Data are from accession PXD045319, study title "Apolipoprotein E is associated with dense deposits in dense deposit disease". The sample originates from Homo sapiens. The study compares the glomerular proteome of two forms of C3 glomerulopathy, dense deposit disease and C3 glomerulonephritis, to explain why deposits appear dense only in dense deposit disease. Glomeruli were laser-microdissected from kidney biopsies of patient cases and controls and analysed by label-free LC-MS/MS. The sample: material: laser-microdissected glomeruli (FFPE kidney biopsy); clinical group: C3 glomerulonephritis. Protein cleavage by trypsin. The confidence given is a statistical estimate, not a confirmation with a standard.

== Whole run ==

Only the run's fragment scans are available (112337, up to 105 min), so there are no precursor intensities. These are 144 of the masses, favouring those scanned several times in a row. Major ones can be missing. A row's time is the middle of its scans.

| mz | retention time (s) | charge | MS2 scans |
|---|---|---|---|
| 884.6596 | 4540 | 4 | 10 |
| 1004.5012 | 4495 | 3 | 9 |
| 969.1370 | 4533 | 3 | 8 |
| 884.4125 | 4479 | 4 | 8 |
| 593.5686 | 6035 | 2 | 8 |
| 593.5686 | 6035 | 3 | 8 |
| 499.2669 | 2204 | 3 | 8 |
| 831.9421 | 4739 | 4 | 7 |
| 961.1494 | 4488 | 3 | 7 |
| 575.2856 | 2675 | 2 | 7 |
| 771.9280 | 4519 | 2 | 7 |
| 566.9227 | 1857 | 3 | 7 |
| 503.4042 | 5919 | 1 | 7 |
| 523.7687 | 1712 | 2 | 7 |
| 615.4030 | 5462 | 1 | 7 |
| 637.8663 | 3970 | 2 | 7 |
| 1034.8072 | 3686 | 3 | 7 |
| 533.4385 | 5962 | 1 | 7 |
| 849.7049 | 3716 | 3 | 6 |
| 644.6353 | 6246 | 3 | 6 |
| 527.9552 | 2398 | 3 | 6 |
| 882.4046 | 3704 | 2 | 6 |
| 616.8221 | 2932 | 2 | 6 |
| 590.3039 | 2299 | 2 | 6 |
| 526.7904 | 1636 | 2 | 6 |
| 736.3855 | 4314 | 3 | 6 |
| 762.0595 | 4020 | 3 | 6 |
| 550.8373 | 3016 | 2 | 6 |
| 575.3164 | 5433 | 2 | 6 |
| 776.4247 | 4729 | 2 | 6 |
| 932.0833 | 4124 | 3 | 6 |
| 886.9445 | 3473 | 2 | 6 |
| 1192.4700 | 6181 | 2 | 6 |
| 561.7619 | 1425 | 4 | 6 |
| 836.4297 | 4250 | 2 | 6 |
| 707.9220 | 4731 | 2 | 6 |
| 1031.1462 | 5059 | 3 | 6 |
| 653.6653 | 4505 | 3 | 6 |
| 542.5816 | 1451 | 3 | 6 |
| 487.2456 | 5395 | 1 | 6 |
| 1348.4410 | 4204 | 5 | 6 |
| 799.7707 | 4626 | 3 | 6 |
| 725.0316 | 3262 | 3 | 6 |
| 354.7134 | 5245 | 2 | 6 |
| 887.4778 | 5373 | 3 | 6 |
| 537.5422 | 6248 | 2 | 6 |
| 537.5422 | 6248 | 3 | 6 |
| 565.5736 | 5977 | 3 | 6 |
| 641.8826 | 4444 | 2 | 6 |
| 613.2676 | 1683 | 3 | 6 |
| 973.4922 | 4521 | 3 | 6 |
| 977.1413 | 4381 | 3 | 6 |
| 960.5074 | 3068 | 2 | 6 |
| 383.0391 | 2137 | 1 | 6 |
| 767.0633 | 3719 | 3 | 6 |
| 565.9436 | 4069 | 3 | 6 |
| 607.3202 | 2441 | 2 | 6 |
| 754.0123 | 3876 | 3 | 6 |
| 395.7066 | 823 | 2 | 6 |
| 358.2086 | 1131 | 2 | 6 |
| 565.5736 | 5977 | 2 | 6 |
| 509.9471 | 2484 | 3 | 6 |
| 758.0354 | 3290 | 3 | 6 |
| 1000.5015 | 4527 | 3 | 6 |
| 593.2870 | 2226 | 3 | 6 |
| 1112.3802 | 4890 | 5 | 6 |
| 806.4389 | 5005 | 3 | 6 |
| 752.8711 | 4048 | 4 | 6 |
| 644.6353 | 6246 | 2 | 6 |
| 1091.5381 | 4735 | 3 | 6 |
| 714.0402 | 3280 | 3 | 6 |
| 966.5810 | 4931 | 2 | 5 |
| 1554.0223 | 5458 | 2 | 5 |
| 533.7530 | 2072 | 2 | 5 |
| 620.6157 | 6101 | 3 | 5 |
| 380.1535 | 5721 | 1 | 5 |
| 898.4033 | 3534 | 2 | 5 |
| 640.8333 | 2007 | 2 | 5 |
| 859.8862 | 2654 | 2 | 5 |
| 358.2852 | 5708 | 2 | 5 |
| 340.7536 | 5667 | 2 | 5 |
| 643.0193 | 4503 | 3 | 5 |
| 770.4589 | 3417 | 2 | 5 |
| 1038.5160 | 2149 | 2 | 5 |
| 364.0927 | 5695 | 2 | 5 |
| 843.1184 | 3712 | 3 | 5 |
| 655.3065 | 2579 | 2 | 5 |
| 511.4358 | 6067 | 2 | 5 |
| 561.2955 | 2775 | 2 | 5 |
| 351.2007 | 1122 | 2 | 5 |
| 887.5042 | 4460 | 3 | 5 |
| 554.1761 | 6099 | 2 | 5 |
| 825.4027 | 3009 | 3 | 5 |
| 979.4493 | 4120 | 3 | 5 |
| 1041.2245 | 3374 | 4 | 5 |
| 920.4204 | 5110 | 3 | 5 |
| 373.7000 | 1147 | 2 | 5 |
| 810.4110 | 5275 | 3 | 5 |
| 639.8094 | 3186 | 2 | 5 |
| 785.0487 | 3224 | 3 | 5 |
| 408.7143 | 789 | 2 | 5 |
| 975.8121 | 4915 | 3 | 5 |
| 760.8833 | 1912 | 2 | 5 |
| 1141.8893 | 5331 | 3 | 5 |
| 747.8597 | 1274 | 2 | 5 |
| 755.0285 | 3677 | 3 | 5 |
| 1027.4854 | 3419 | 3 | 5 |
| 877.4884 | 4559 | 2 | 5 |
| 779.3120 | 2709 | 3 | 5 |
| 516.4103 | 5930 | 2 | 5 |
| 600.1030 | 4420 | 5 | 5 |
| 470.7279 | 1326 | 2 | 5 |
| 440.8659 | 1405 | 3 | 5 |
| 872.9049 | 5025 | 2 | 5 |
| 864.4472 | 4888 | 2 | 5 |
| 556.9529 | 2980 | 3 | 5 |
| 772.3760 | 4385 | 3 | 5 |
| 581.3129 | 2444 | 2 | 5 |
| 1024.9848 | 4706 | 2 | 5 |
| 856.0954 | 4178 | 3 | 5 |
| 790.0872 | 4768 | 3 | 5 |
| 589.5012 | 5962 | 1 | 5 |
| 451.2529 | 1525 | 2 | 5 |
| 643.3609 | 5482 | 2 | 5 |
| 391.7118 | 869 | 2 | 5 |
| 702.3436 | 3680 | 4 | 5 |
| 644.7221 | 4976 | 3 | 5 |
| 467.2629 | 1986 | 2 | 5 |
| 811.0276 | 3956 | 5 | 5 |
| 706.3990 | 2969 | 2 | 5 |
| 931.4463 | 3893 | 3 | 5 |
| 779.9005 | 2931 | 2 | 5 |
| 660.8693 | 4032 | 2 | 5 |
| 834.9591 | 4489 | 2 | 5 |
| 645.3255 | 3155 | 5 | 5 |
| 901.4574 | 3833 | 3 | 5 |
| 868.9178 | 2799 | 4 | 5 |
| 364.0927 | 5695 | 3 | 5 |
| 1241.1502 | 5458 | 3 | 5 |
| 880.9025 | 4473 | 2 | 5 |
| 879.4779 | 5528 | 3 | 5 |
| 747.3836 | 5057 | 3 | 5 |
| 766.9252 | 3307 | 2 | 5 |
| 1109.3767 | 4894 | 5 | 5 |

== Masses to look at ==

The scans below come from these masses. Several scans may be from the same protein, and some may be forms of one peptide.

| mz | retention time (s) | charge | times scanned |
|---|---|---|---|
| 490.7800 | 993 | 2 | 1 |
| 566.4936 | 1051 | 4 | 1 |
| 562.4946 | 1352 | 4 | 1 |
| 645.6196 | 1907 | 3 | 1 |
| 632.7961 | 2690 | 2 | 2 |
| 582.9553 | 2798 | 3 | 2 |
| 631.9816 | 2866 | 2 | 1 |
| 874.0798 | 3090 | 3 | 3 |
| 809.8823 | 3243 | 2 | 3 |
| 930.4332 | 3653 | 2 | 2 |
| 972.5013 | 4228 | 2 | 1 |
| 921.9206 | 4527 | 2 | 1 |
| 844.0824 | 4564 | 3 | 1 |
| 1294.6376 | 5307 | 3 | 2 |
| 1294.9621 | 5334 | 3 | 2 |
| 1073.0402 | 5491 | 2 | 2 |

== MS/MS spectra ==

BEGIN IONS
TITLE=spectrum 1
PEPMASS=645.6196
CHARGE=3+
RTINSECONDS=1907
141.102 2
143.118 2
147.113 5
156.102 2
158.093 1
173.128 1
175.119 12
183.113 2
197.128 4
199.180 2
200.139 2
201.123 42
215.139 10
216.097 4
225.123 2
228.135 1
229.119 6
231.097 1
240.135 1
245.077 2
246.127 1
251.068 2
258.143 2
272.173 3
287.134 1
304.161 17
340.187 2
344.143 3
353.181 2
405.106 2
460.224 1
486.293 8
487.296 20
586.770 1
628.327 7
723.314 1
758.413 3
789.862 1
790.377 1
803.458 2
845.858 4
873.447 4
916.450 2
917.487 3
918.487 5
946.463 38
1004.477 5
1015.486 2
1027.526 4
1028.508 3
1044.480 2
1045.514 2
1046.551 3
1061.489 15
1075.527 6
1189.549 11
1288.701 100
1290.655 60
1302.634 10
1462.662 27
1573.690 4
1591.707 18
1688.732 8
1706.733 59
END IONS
First choice: DIDEC(cam)LQN(deam)GRIC(cam)NNGR
Probability: 98%
Protein: Fibrillin-1 (FBN1, P35555)
Fragment matches:
ion	m/z
y1	175.119
y4	460.224
y8	946.463
y9	1061.489
y10	1189.549
y11	1302.634
y12	1462.662
y13	1591.707
y14	1706.733
b2	229.119
b3	344.143
y1-NH3	158.093
y10-NH3^2	586.770
y13-H2O	1573.690
y14-H2O	1688.732
a2	201.123
int. DE	245.077
int. DEC(cam)	405.106

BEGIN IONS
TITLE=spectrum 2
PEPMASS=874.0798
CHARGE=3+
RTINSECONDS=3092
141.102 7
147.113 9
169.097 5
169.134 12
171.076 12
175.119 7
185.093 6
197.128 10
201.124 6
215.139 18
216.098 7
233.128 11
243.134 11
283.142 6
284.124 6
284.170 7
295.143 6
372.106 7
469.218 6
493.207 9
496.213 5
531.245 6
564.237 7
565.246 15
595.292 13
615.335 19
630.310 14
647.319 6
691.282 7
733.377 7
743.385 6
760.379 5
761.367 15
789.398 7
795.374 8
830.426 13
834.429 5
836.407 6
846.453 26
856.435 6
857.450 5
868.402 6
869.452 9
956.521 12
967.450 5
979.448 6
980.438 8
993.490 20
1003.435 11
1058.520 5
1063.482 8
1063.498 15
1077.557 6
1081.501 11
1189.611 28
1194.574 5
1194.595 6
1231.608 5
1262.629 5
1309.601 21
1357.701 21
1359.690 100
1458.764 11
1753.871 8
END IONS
First choice: SAGASGEMPSQPYPAPVYSQPEELK
Probability: 90%
Protein: Membrane-associated guanylate kinase, WW and PDZ domain-containing protein 2 (MAGI2, Q86UL8)
Fragment matches:
ion	m/z
y1	147.113
y5	615.335
y7	830.426
y8	993.490
y10	1189.611
y12	1357.701
b3	216.098
precursor-NH3^3	868.402

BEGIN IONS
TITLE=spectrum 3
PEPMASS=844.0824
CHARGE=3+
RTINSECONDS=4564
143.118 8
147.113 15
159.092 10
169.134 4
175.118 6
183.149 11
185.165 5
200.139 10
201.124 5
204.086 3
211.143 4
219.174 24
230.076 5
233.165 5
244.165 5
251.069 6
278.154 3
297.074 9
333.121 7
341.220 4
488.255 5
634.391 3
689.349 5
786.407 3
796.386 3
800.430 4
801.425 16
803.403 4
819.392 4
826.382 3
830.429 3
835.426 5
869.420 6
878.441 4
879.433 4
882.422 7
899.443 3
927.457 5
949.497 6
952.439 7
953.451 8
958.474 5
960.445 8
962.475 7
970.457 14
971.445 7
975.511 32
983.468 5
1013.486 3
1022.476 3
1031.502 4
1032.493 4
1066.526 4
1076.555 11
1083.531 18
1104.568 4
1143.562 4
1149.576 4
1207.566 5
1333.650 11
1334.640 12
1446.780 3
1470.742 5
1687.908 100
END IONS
First choice: KSNMGFGFTIIGGDEPDEFLQVK with an M+1 precursor
Probability: 90%
Protein: Membrane-associated guanylate kinase, WW and PDZ domain-containing protein 2 (MAGI2, Q86UL8)
Fragment matches:
ion	m/z
y1	147.113
y4^2	244.165
y5	634.391
y8	975.511
y8^2	488.255
y9	1104.568
y12	1333.650
b9	970.457
b10	1083.531
b16^2	826.382
y8-NH3	958.474
b9-H2O	952.439
int. GGD	230.076
int. SNM	333.121
int. LQV	341.220
b9-H2O isotope	953.451

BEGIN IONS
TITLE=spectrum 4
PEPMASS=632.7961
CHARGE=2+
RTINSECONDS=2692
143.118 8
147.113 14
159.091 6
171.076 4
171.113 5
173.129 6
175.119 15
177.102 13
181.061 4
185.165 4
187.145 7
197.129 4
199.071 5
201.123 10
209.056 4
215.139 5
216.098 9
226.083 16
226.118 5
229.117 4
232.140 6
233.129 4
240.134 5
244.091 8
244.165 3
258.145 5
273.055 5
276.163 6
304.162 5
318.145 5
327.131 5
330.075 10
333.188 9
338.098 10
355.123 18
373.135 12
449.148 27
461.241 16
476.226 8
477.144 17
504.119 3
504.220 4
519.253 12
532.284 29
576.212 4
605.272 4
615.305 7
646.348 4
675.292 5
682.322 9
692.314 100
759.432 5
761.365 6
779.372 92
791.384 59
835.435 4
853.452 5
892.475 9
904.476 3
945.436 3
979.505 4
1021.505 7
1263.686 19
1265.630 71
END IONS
First choice: ENELPYGWEK
Probability: 99%
Protein: Membrane-associated guanylate kinase, WW and PDZ domain-containing protein 2 (MAGI2, Q86UL8)
Fragment matches:
ion	m/z
y1	147.113
y4	519.253
y5	682.322
y6	779.372
y8	1021.505
b2	244.091
b3	373.135
y2-H2O	258.145
y6-H2O	761.365
b2-H2O	226.083
b3-H2O	355.123
a2	216.098
int. PYG	318.145
int. PYGW	504.220
immonium W	159.091

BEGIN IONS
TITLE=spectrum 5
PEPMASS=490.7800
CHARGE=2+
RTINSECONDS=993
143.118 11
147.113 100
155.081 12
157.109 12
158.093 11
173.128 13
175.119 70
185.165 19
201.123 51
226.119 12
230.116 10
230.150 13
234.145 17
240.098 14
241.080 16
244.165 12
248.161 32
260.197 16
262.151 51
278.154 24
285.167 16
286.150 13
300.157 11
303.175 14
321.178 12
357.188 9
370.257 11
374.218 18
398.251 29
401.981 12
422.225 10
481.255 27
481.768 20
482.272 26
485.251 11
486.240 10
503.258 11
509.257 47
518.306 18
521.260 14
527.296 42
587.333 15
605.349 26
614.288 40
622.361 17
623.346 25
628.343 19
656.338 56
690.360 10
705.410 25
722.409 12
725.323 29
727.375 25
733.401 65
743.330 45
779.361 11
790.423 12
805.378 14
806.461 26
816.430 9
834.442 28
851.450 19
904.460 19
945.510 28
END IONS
First choice: RFLTSQTK
Probability: 95%
Protein: Leucine-rich repeat-containing protein 47 (LRRC47, Q8N1G4)
Fragment matches:
ion	m/z
y1	147.113
y2	248.161
b4	518.306
b5	605.349
b5^2	303.175
b6	733.401
b7	834.442
y2-H2O	230.150
b5-H2O	587.333
b7-H2O	816.430
a6	705.410
precursor-H2O^2	481.768
precursor-NH3^2	482.272

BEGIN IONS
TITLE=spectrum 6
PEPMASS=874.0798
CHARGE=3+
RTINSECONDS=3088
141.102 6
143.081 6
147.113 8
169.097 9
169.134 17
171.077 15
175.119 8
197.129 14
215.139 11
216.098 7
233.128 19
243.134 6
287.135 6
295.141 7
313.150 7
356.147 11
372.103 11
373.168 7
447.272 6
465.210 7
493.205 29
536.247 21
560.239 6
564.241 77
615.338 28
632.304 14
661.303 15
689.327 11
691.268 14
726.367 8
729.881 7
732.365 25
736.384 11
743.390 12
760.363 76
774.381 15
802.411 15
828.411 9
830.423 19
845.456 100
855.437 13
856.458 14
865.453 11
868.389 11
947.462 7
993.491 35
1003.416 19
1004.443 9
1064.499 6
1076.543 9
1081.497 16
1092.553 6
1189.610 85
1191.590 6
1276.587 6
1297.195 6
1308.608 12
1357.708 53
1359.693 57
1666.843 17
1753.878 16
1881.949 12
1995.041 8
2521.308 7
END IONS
The same precursor as scan 2 and at about the same time. Recurring here: that scan's b3, y1, y5, y7, y8, y10 and y12.
First choice: SAGASGEMPSQPYPAPVYSQPEELK
Probability: 99%
Protein: Membrane-associated guanylate kinase, WW and PDZ domain-containing protein 2 (MAGI2, Q86UL8)
Fragment matches:
ion	m/z
y1	147.113
y5	615.338
y6	743.390
y7	830.423
y8	993.491
y9	1092.553
y10	1189.610
y12	1357.708
b3	216.098
b4	287.135
b7	560.239
b8	691.268
b11	1003.416
y6-NH3	726.367
precursor-NH3^3	868.389
int. PSQ-H2O	295.141
int. PSQ	313.150
int. PEE	356.147

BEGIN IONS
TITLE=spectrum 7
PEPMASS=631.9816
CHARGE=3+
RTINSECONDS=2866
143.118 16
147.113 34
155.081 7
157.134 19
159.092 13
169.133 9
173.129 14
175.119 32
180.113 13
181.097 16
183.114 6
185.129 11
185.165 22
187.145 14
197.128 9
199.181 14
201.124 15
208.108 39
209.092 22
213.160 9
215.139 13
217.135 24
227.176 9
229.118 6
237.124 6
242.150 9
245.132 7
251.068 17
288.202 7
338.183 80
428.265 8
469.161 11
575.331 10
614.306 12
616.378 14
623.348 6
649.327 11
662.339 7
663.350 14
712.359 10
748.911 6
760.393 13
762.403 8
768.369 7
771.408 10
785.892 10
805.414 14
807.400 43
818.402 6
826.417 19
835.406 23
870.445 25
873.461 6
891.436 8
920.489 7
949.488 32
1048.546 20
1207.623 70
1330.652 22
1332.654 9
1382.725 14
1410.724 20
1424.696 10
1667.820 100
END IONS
First choice: QPPFTDYRQPPLDYR with an M+1 precursor
Probability: 99%
Protein: Membrane-associated guanylate kinase, WW and PDZ domain-containing protein 2 (MAGI2, Q86UL8)
Fragment matches:
ion	m/z
y1	175.119
y2	338.183
y5	663.350
y6	760.393
y9	1207.623
y11^2	712.359
y12^2	785.892
y13	1667.820
y7-H2O	870.445
b2-H2O	208.108
b2-NH3	209.092

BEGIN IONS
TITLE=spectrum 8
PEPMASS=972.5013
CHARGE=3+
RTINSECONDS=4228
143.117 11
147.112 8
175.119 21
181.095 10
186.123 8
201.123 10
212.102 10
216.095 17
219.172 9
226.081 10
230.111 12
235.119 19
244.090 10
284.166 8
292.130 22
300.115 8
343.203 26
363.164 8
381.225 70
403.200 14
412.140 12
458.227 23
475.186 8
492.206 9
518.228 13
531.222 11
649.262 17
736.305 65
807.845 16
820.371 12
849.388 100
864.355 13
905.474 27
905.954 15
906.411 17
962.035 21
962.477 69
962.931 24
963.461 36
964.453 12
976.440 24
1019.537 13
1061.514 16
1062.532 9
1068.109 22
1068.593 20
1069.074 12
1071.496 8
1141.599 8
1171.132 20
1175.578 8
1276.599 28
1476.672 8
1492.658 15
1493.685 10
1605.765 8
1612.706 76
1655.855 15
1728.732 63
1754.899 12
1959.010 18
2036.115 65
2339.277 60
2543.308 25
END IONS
First choice: ENEGFGFVIISSLNRPESGSTITVPHK
Probability: 90%
Protein: Membrane-associated guanylate kinase, WW and PDZ domain-containing protein 2 (MAGI2, Q86UL8)
Fragment matches:
ion	m/z
y1	147.112
y3	381.225
y17^2	905.474
y18^2	962.035
y19	2036.115
y20^2	1068.109
y22	2339.277
b2	244.090
b2-H2O	226.081
b4-H2O	412.140
b9-NH3	976.440
b11-H2O	1175.578
a2	216.095

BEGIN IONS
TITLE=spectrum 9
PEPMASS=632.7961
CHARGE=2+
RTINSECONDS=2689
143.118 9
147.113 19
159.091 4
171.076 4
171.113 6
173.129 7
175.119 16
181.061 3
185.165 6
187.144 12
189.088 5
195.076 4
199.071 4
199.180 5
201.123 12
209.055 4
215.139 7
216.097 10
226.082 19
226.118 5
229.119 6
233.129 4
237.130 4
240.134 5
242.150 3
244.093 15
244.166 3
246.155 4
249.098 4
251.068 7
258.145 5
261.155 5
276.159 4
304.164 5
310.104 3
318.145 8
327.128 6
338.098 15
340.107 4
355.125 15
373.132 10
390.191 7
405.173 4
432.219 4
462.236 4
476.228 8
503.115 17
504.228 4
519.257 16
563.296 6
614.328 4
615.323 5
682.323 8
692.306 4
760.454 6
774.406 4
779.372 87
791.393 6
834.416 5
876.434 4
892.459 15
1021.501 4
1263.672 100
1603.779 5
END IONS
Same precursor as scan 4 and at about the same time. Recurring here: that scan's b2, y1, y4, y5, y6 and y8.
First choice: ENELPYGWEK
Probability: 99%
Protein: Membrane-associated guanylate kinase, WW and PDZ domain-containing protein 2 (MAGI2, Q86UL8)
Fragment matches:
ion	m/z
y1	147.113
y2	276.159
y3	462.236
y4	519.257
y5	682.323
y6	779.372
y6^2	390.191
y7	892.459
y8	1021.501
b2	244.093
y2-H2O	258.145
b2-H2O	226.082
b3-H2O	355.125
a2	216.097
int. PYG	318.145
int. PYGW	504.228
immonium W	159.091

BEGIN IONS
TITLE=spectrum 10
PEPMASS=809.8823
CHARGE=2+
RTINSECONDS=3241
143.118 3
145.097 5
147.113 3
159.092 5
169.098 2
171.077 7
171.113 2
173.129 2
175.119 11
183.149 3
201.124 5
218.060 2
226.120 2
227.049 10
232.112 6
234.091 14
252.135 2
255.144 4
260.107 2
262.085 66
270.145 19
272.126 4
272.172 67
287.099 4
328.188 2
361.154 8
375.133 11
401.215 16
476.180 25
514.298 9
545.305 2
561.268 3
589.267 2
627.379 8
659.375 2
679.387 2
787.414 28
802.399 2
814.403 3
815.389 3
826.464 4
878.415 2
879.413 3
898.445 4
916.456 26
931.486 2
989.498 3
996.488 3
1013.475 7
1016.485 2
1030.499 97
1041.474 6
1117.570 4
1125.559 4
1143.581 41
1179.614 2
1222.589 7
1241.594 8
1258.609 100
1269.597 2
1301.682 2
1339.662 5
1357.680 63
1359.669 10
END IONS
First choice: TC(cam)VDINEC(cam)LLEPR
Probability: 99%
Protein: Fibrillin-1 (FBN1, P35555)
Fragment matches:
ion	m/z
y1	175.119
y2	272.172
y3	401.215
y4	514.298
y5	627.379
y6	787.414
y7	916.456
y8	1030.499
y9	1143.581
y10	1258.609
y11	1357.680
b2	262.085
b3	361.154
b4	476.180
b5	589.267
y2-NH3	255.144
y7-H2O	898.445
y8-NH3	1013.475
y10-NH3	1241.594
y11-H2O	1339.662
a2	234.091
a5	561.268
int. C(cam)V-CO	232.112
int. C(cam)V	260.107
int. VDI	328.188
int. C(cam)VD	375.133

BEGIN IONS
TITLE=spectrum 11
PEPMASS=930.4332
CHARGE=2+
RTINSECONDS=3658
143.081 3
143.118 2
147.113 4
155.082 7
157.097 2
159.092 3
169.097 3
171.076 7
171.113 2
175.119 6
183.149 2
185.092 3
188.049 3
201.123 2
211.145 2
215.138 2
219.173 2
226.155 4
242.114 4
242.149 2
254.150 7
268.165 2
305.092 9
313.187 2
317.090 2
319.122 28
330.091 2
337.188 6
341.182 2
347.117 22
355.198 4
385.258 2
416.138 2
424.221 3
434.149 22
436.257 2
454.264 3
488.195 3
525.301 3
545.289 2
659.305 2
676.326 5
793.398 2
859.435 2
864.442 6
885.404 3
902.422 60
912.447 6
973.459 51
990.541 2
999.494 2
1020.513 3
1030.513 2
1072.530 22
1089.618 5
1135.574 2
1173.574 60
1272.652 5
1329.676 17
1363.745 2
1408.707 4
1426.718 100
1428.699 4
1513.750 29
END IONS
First choice: C(cam)WSPGVTVAPEMC(cam)PIR
Probability: 99%
Protein: Fibrillin-1 (FBN1, P35555)
Fragment matches:
ion	m/z
y1	175.119
y3	385.258
y4	545.289
y5	676.326
y7	902.422
y8	973.459
y9	1072.530
y10	1173.574
y11	1272.652
y12	1329.676
y13	1426.718
y14	1513.750
b2	347.117
b3	434.149
y5-NH3	659.305
y7-NH3	885.404
y13-H2O	1408.707
b3-H2O	416.138
a2	319.122
int. VA-CO	143.118
int. PG	155.082
int. GV	157.097
int. AP	169.097
int. VA	171.113
int. PI-CO	183.149
int. SP	185.092
int. VT	201.123
int. PI	211.145
int. SPG	242.114
int. PGV	254.150
int. VAP	268.165
int. SPGV	341.182
int. PGVT	355.198
int. PGVTV	454.264
int. PGVTVA	525.301
immonium W	159.092

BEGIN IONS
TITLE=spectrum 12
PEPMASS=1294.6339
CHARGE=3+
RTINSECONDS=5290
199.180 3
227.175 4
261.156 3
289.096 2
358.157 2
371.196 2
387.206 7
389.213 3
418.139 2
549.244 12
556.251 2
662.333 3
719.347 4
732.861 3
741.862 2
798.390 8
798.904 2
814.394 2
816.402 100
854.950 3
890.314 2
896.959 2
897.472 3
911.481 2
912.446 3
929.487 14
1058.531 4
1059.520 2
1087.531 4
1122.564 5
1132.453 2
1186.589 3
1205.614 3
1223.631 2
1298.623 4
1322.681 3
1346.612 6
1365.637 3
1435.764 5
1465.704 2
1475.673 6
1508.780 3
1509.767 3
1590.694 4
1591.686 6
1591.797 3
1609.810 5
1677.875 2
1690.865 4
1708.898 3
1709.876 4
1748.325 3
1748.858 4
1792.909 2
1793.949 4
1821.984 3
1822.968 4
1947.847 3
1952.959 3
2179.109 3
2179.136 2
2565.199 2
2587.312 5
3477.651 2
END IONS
First choice: ILC(cam)PGGEGFRPNPITVILEDIDEC(cam)QELPGLC(cam)QGGK
Probability: 99%
Protein: Fibrillin-1 (FBN1, P35555)
Fragment matches:
ion	m/z
y3	261.156
y4	389.213
y5	549.244
y6	662.333
y7	719.347
y8	816.402
y9	929.487
y10	1058.531
y11	1186.589
y12	1346.612
y13	1475.673
y14	1590.694
y17	1947.847
y32^2	1748.325
b2	227.175
b3	387.206
b10	1087.531
b12	1298.623
b14	1508.780
b15	1609.810
b16	1708.898
b16^2	854.950
b17	1821.984
b17^2	911.481
b20	2179.109
y9-NH3	912.446
y32-H2O	3477.651
b15-H2O	1591.797
b16-H2O	1690.865
a2	199.180
int. C(cam)Q	289.096
int. EC(cam)Q	418.139
int. PGLC(cam)Q	556.251
y14 isotope	1591.686

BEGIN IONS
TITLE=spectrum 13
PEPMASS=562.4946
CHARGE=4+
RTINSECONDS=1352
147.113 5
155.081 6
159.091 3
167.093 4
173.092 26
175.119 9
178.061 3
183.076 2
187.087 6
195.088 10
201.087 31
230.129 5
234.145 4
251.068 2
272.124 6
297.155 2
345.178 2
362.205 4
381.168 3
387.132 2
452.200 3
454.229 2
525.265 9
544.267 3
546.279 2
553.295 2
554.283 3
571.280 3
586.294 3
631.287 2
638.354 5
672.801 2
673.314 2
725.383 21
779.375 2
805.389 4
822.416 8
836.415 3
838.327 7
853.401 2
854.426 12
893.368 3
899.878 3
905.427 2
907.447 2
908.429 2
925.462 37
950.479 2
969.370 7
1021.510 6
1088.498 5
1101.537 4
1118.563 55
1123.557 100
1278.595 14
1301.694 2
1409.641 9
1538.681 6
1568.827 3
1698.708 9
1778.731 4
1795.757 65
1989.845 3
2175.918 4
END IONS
First choice: AWGHPC(cam)EMC(cam)PAQPHPC(cam)RR
Probability: 99%
Protein: Fibrillin-1 (FBN1, P35555)
Fragment matches:
ion	m/z
y1	175.119
y6	822.416
y7	950.479
y8	1021.510
y9	1118.563
y10	1278.595
y11	1409.641
y12	1538.681
y13	1698.708
y14	1795.757
y16	1989.845
y17	2175.918
b4	452.200
b7	838.327
b8	969.370
y4-NH3	571.280
y6-NH3	805.389
y9-NH3	1101.537
y10-NH3^2	631.287
y14-NH3	1778.731
a2	230.129
int. PAQ	297.155
int. WGH	381.168
int. PC(cam)E	387.132
immonium W	159.091
Likely co-fragmented peptide: AEAESLYQSK, charge 2, m/z 563.27; its peaks: y1 147.113, b2 201.087, y2 234.145, b3 272.124, y3 362.205, y4 525.265, y5 638.354, y6 725.383, y7 854.426, y8 925.462

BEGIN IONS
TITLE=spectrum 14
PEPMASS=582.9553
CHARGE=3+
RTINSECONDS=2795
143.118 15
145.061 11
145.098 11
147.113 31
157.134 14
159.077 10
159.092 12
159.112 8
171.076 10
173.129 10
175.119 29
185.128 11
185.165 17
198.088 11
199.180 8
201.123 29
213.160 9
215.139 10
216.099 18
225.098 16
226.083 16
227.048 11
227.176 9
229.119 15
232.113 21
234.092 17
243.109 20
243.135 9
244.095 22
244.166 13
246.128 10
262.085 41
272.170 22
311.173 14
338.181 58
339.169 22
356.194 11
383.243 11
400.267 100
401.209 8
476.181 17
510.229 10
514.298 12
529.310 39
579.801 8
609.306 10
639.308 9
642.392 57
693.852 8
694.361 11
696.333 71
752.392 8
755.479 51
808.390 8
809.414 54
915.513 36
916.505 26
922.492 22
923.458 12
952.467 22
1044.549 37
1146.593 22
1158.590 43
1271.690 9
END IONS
Against scan 10, this peptide measures about 128.09 Da heavier. The peaks in common include that scan's b2 and b4. Shifted by that mass: that scan's y2 to 400.267 (y3 here), y3 to 529.310 (y4 here), y4 to 642.392 (y5 here), y5 to 755.479 (y6 here), y6 to 915.513 (y7 here).
First choice: TC(cam)VDINEC(cam)LLEPRK
Probability: 99%
Protein: Fibrillin-1 (FBN1, P35555)
Fragment matches:
ion	m/z
y1	147.113
y3	400.267
y4	529.310
y5	642.392
y6	755.479
y7	915.513
y8	1044.549
y9	1158.590
y9^2	579.801
y10	1271.690
y11^2	693.852
b2	262.085
b4	476.181
y3-NH3	383.243
a2	234.092

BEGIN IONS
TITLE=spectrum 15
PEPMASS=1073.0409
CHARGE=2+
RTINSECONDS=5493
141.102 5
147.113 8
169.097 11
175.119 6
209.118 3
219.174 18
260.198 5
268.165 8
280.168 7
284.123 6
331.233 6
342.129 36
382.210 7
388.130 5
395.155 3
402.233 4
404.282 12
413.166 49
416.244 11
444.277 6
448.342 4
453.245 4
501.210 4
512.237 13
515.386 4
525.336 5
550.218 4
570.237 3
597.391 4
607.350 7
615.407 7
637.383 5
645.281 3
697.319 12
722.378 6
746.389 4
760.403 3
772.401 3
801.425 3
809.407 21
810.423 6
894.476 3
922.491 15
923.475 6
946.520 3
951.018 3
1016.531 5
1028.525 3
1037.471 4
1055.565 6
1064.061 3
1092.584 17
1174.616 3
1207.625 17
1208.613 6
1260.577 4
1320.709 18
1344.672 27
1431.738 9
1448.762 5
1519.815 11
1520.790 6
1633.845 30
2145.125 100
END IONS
First choice: (ac)-SDPAVNAQLDGIISDFEALK
Probability: 99%
Protein: Isoform 5 of Septin-9 (SEPTIN9, Q9UHD8-5)
Fragment matches:
ion	m/z
y1	147.113
y2	260.198
y3	331.233
y5	607.350
y6	722.378
y7	809.407
y8	922.491
y10	1092.584
y11	1207.625
y12	1320.709
y13	1448.762
y14	1519.815
y14^2	760.403
y15	1633.845
y18^2	951.018
b3	342.129
b4	413.166
b5	512.237
b7	697.319
y13-NH3	1431.738
b4-H2O	395.155
int. PA-CO	141.102
int. PA	169.097
int. PAV	268.165
int. DPA	284.123
int. PAVN	382.210
int. PAVNA	453.245

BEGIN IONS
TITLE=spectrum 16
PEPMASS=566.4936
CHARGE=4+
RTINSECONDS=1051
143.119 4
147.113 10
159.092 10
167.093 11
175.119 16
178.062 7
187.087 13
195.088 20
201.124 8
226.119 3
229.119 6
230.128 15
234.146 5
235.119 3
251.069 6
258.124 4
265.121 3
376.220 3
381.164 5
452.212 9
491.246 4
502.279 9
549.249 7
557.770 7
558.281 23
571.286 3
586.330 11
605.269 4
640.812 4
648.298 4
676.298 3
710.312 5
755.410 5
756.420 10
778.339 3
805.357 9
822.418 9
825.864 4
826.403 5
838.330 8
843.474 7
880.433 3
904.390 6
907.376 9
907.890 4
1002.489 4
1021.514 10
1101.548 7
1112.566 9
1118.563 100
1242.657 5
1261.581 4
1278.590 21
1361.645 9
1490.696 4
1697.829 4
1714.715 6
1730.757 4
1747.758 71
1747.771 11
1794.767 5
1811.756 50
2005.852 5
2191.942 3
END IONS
Relative to scan 13, this peptide measures about 16.00 Da heavier. Recurring here: scan 13's b7, y1, y6, y8, y9 and y10. Moved by the same mass: scan 13's y13 to 1714.715, y14 to 1811.756, y16 to 2005.852, y17 to 2191.942.
First choice: AWGHPC(cam)EM(ox)C(cam)PAQPHPC(cam)RR
Probability: 99%
Protein: Fibrillin-1 (FBN1, P35555)
Fragment matches:
ion	m/z
y1	175.119
y3	491.246
y6	822.418
y8	1021.514
y9	1118.563
y10	1278.590
y13	1714.715
y14	1811.756
y16	2005.852
y17	2191.942
b2	258.124
b4	452.212
b5	549.249
b7	838.330
y4-NH3	571.286
y9-NH3	1101.548
y10-NH3	1261.581
y14-CH4SO	1747.758
a2	230.128
int. GH-CO	167.093
int. GH	195.088
int. QP	226.119
int. HP	235.119
immonium W	159.092

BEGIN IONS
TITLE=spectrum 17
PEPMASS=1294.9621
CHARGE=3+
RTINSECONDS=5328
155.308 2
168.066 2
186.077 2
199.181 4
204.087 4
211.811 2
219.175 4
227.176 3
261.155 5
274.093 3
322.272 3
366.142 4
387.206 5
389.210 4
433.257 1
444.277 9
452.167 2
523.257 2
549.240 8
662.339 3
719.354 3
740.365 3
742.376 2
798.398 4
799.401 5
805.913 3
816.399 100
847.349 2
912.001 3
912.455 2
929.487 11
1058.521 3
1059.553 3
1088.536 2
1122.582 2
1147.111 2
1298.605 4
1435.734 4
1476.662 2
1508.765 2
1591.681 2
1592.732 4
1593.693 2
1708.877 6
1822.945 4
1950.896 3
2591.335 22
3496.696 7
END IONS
First choice: ILC(cam)PGGEGFRPNPITVILEDIDEC(cam)Q(deam)ELPGLC(cam)QGGK
Probability: 40%
Protein: Fibrillin-1 (FBN1, P35555), if the peptide is right
Fragment matches:
ion	m/z
y3	261.155
y4	389.210
y5	549.240
y6	662.339
y7	719.354
y8	816.399
y9	929.487
y10	1058.521
y13	1476.662
y14	1591.681
y32	3496.696
b2	227.176
b3	387.206
b14	1508.765
b16	1708.877
y9-NH3	912.455
a2	199.181

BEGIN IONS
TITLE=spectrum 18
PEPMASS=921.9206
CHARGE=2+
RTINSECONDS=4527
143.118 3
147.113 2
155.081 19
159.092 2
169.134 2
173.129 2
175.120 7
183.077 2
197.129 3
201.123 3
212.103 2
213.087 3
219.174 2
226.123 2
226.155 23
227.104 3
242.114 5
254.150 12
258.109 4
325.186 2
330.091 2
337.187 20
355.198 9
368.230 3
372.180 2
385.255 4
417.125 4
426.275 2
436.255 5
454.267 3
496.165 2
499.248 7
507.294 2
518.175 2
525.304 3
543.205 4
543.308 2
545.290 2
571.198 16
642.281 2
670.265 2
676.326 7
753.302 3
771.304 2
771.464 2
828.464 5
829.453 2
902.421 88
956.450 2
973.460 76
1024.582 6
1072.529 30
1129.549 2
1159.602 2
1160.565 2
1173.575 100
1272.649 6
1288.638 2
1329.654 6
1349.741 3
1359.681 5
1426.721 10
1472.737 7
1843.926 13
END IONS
Against scan 11, the neutral mass is about 17.03 Da lighter. Recurring here: scan 11's y5, y7, y8, y9, y10, y11, y12 and y13. Moved by the same mass: that scan's b2 to 330.091, b3 to 417.125.
First choice: C(pyrocam)WSPGVTVAPEMC(cam)PIR
Probability: 75%
Protein: Fibrillin-1 (FBN1, P35555), if the peptide is right
Fragment matches:
ion	m/z
y1	175.120
y3	385.255
y4	545.290
y5	676.326
y7	902.421
y8	973.460
y9	1072.529
y10	1173.575
y11	1272.649
y12	1329.654
y13	1426.721
b2	330.091
b3	417.125
b5	571.198
b6	670.265
b7	771.304
y3-NH3	368.230
b4-H2O	496.165
b7-H2O	753.302
a5	543.205
int. PG	155.081
int. VT-CO	173.129
int. VT	201.123
int. PE	227.104
int. SPG	242.114
int. PGV	254.150
int. PGVT	355.198
int. PGVTV	454.267
int. PEMC(cam)	518.175
int. PGVTVA	525.304
immonium W	159.092

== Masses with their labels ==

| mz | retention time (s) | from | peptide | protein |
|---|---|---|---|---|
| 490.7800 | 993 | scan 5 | RFLTSQTK | LRRC47 |
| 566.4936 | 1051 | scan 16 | AWGHPC(cam)EM(ox)C(cam)PAQPHPC(cam)RR | FBN1 |
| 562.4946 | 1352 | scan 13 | AWGHPC(cam)EMC(cam)PAQPHPC(cam)RR | FBN1 |
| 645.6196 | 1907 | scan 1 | DIDEC(cam)LQN(deam)GRIC(cam)NNGR | FBN1 |
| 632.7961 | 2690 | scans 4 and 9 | ENELPYGWEK | MAGI2 |
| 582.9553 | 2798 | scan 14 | TC(cam)VDINEC(cam)LLEPRK | FBN1 |
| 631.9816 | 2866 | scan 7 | QPPFTDYRQPPLDYR with an M+1 precursor | MAGI2 |
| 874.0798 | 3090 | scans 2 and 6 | SAGASGEMPSQPYPAPVYSQPEELK | MAGI2 |
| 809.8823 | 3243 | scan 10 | TC(cam)VDINEC(cam)LLEPR | FBN1 |
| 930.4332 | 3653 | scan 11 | C(cam)WSPGVTVAPEMC(cam)PIR | FBN1 |
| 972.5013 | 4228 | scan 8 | ENEGFGFVIISSLNRPESGSTITVPHK | MAGI2 |
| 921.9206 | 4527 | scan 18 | C(pyrocam)WSPGVTVAPEMC(cam)PIR (uncertain) | FBN1, if the peptide is right |
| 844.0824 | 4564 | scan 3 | KSNMGFGFTIIGGDEPDEFLQVK with an M+1 precursor | MAGI2 |
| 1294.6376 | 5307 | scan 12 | ILC(cam)PGGEGFRPNPITVILEDIDEC(cam)QELPGLC(cam)QGGK | FBN1 |
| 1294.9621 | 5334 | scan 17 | ILC(cam)PGGEGFRPNPITVILEDIDEC(cam)Q(deam)ELPGLC(cam)QGGK (only a guess) | FBN1, if the peptide is right |
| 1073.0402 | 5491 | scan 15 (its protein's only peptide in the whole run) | (ac)-SDPAVNAQLDGIISDFEALK | SEPTIN9 (rests on one peptide) |

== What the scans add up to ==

- Scans 1, 10, 11, 12, 13, 14 and 16: 6 peptides of Fibrillin-1 (FBN1, P35555). These scans cover residues 216-233, 365-380, 530-545, 1587-1621 and 1970-1983 of its 2871 residues. Scans 17 and 18 may belong here too.
- Scans 2, 3, 4, 6, 7, 8 and 9: 5 peptides of Membrane-associated guanylate kinase, WW and PDZ domain-containing protein 2 (MAGI2, Q86UL8). These scans cover residues 260-284, 347-356, 431-453, 927-953 and 1085-1099 of its 1455 residues.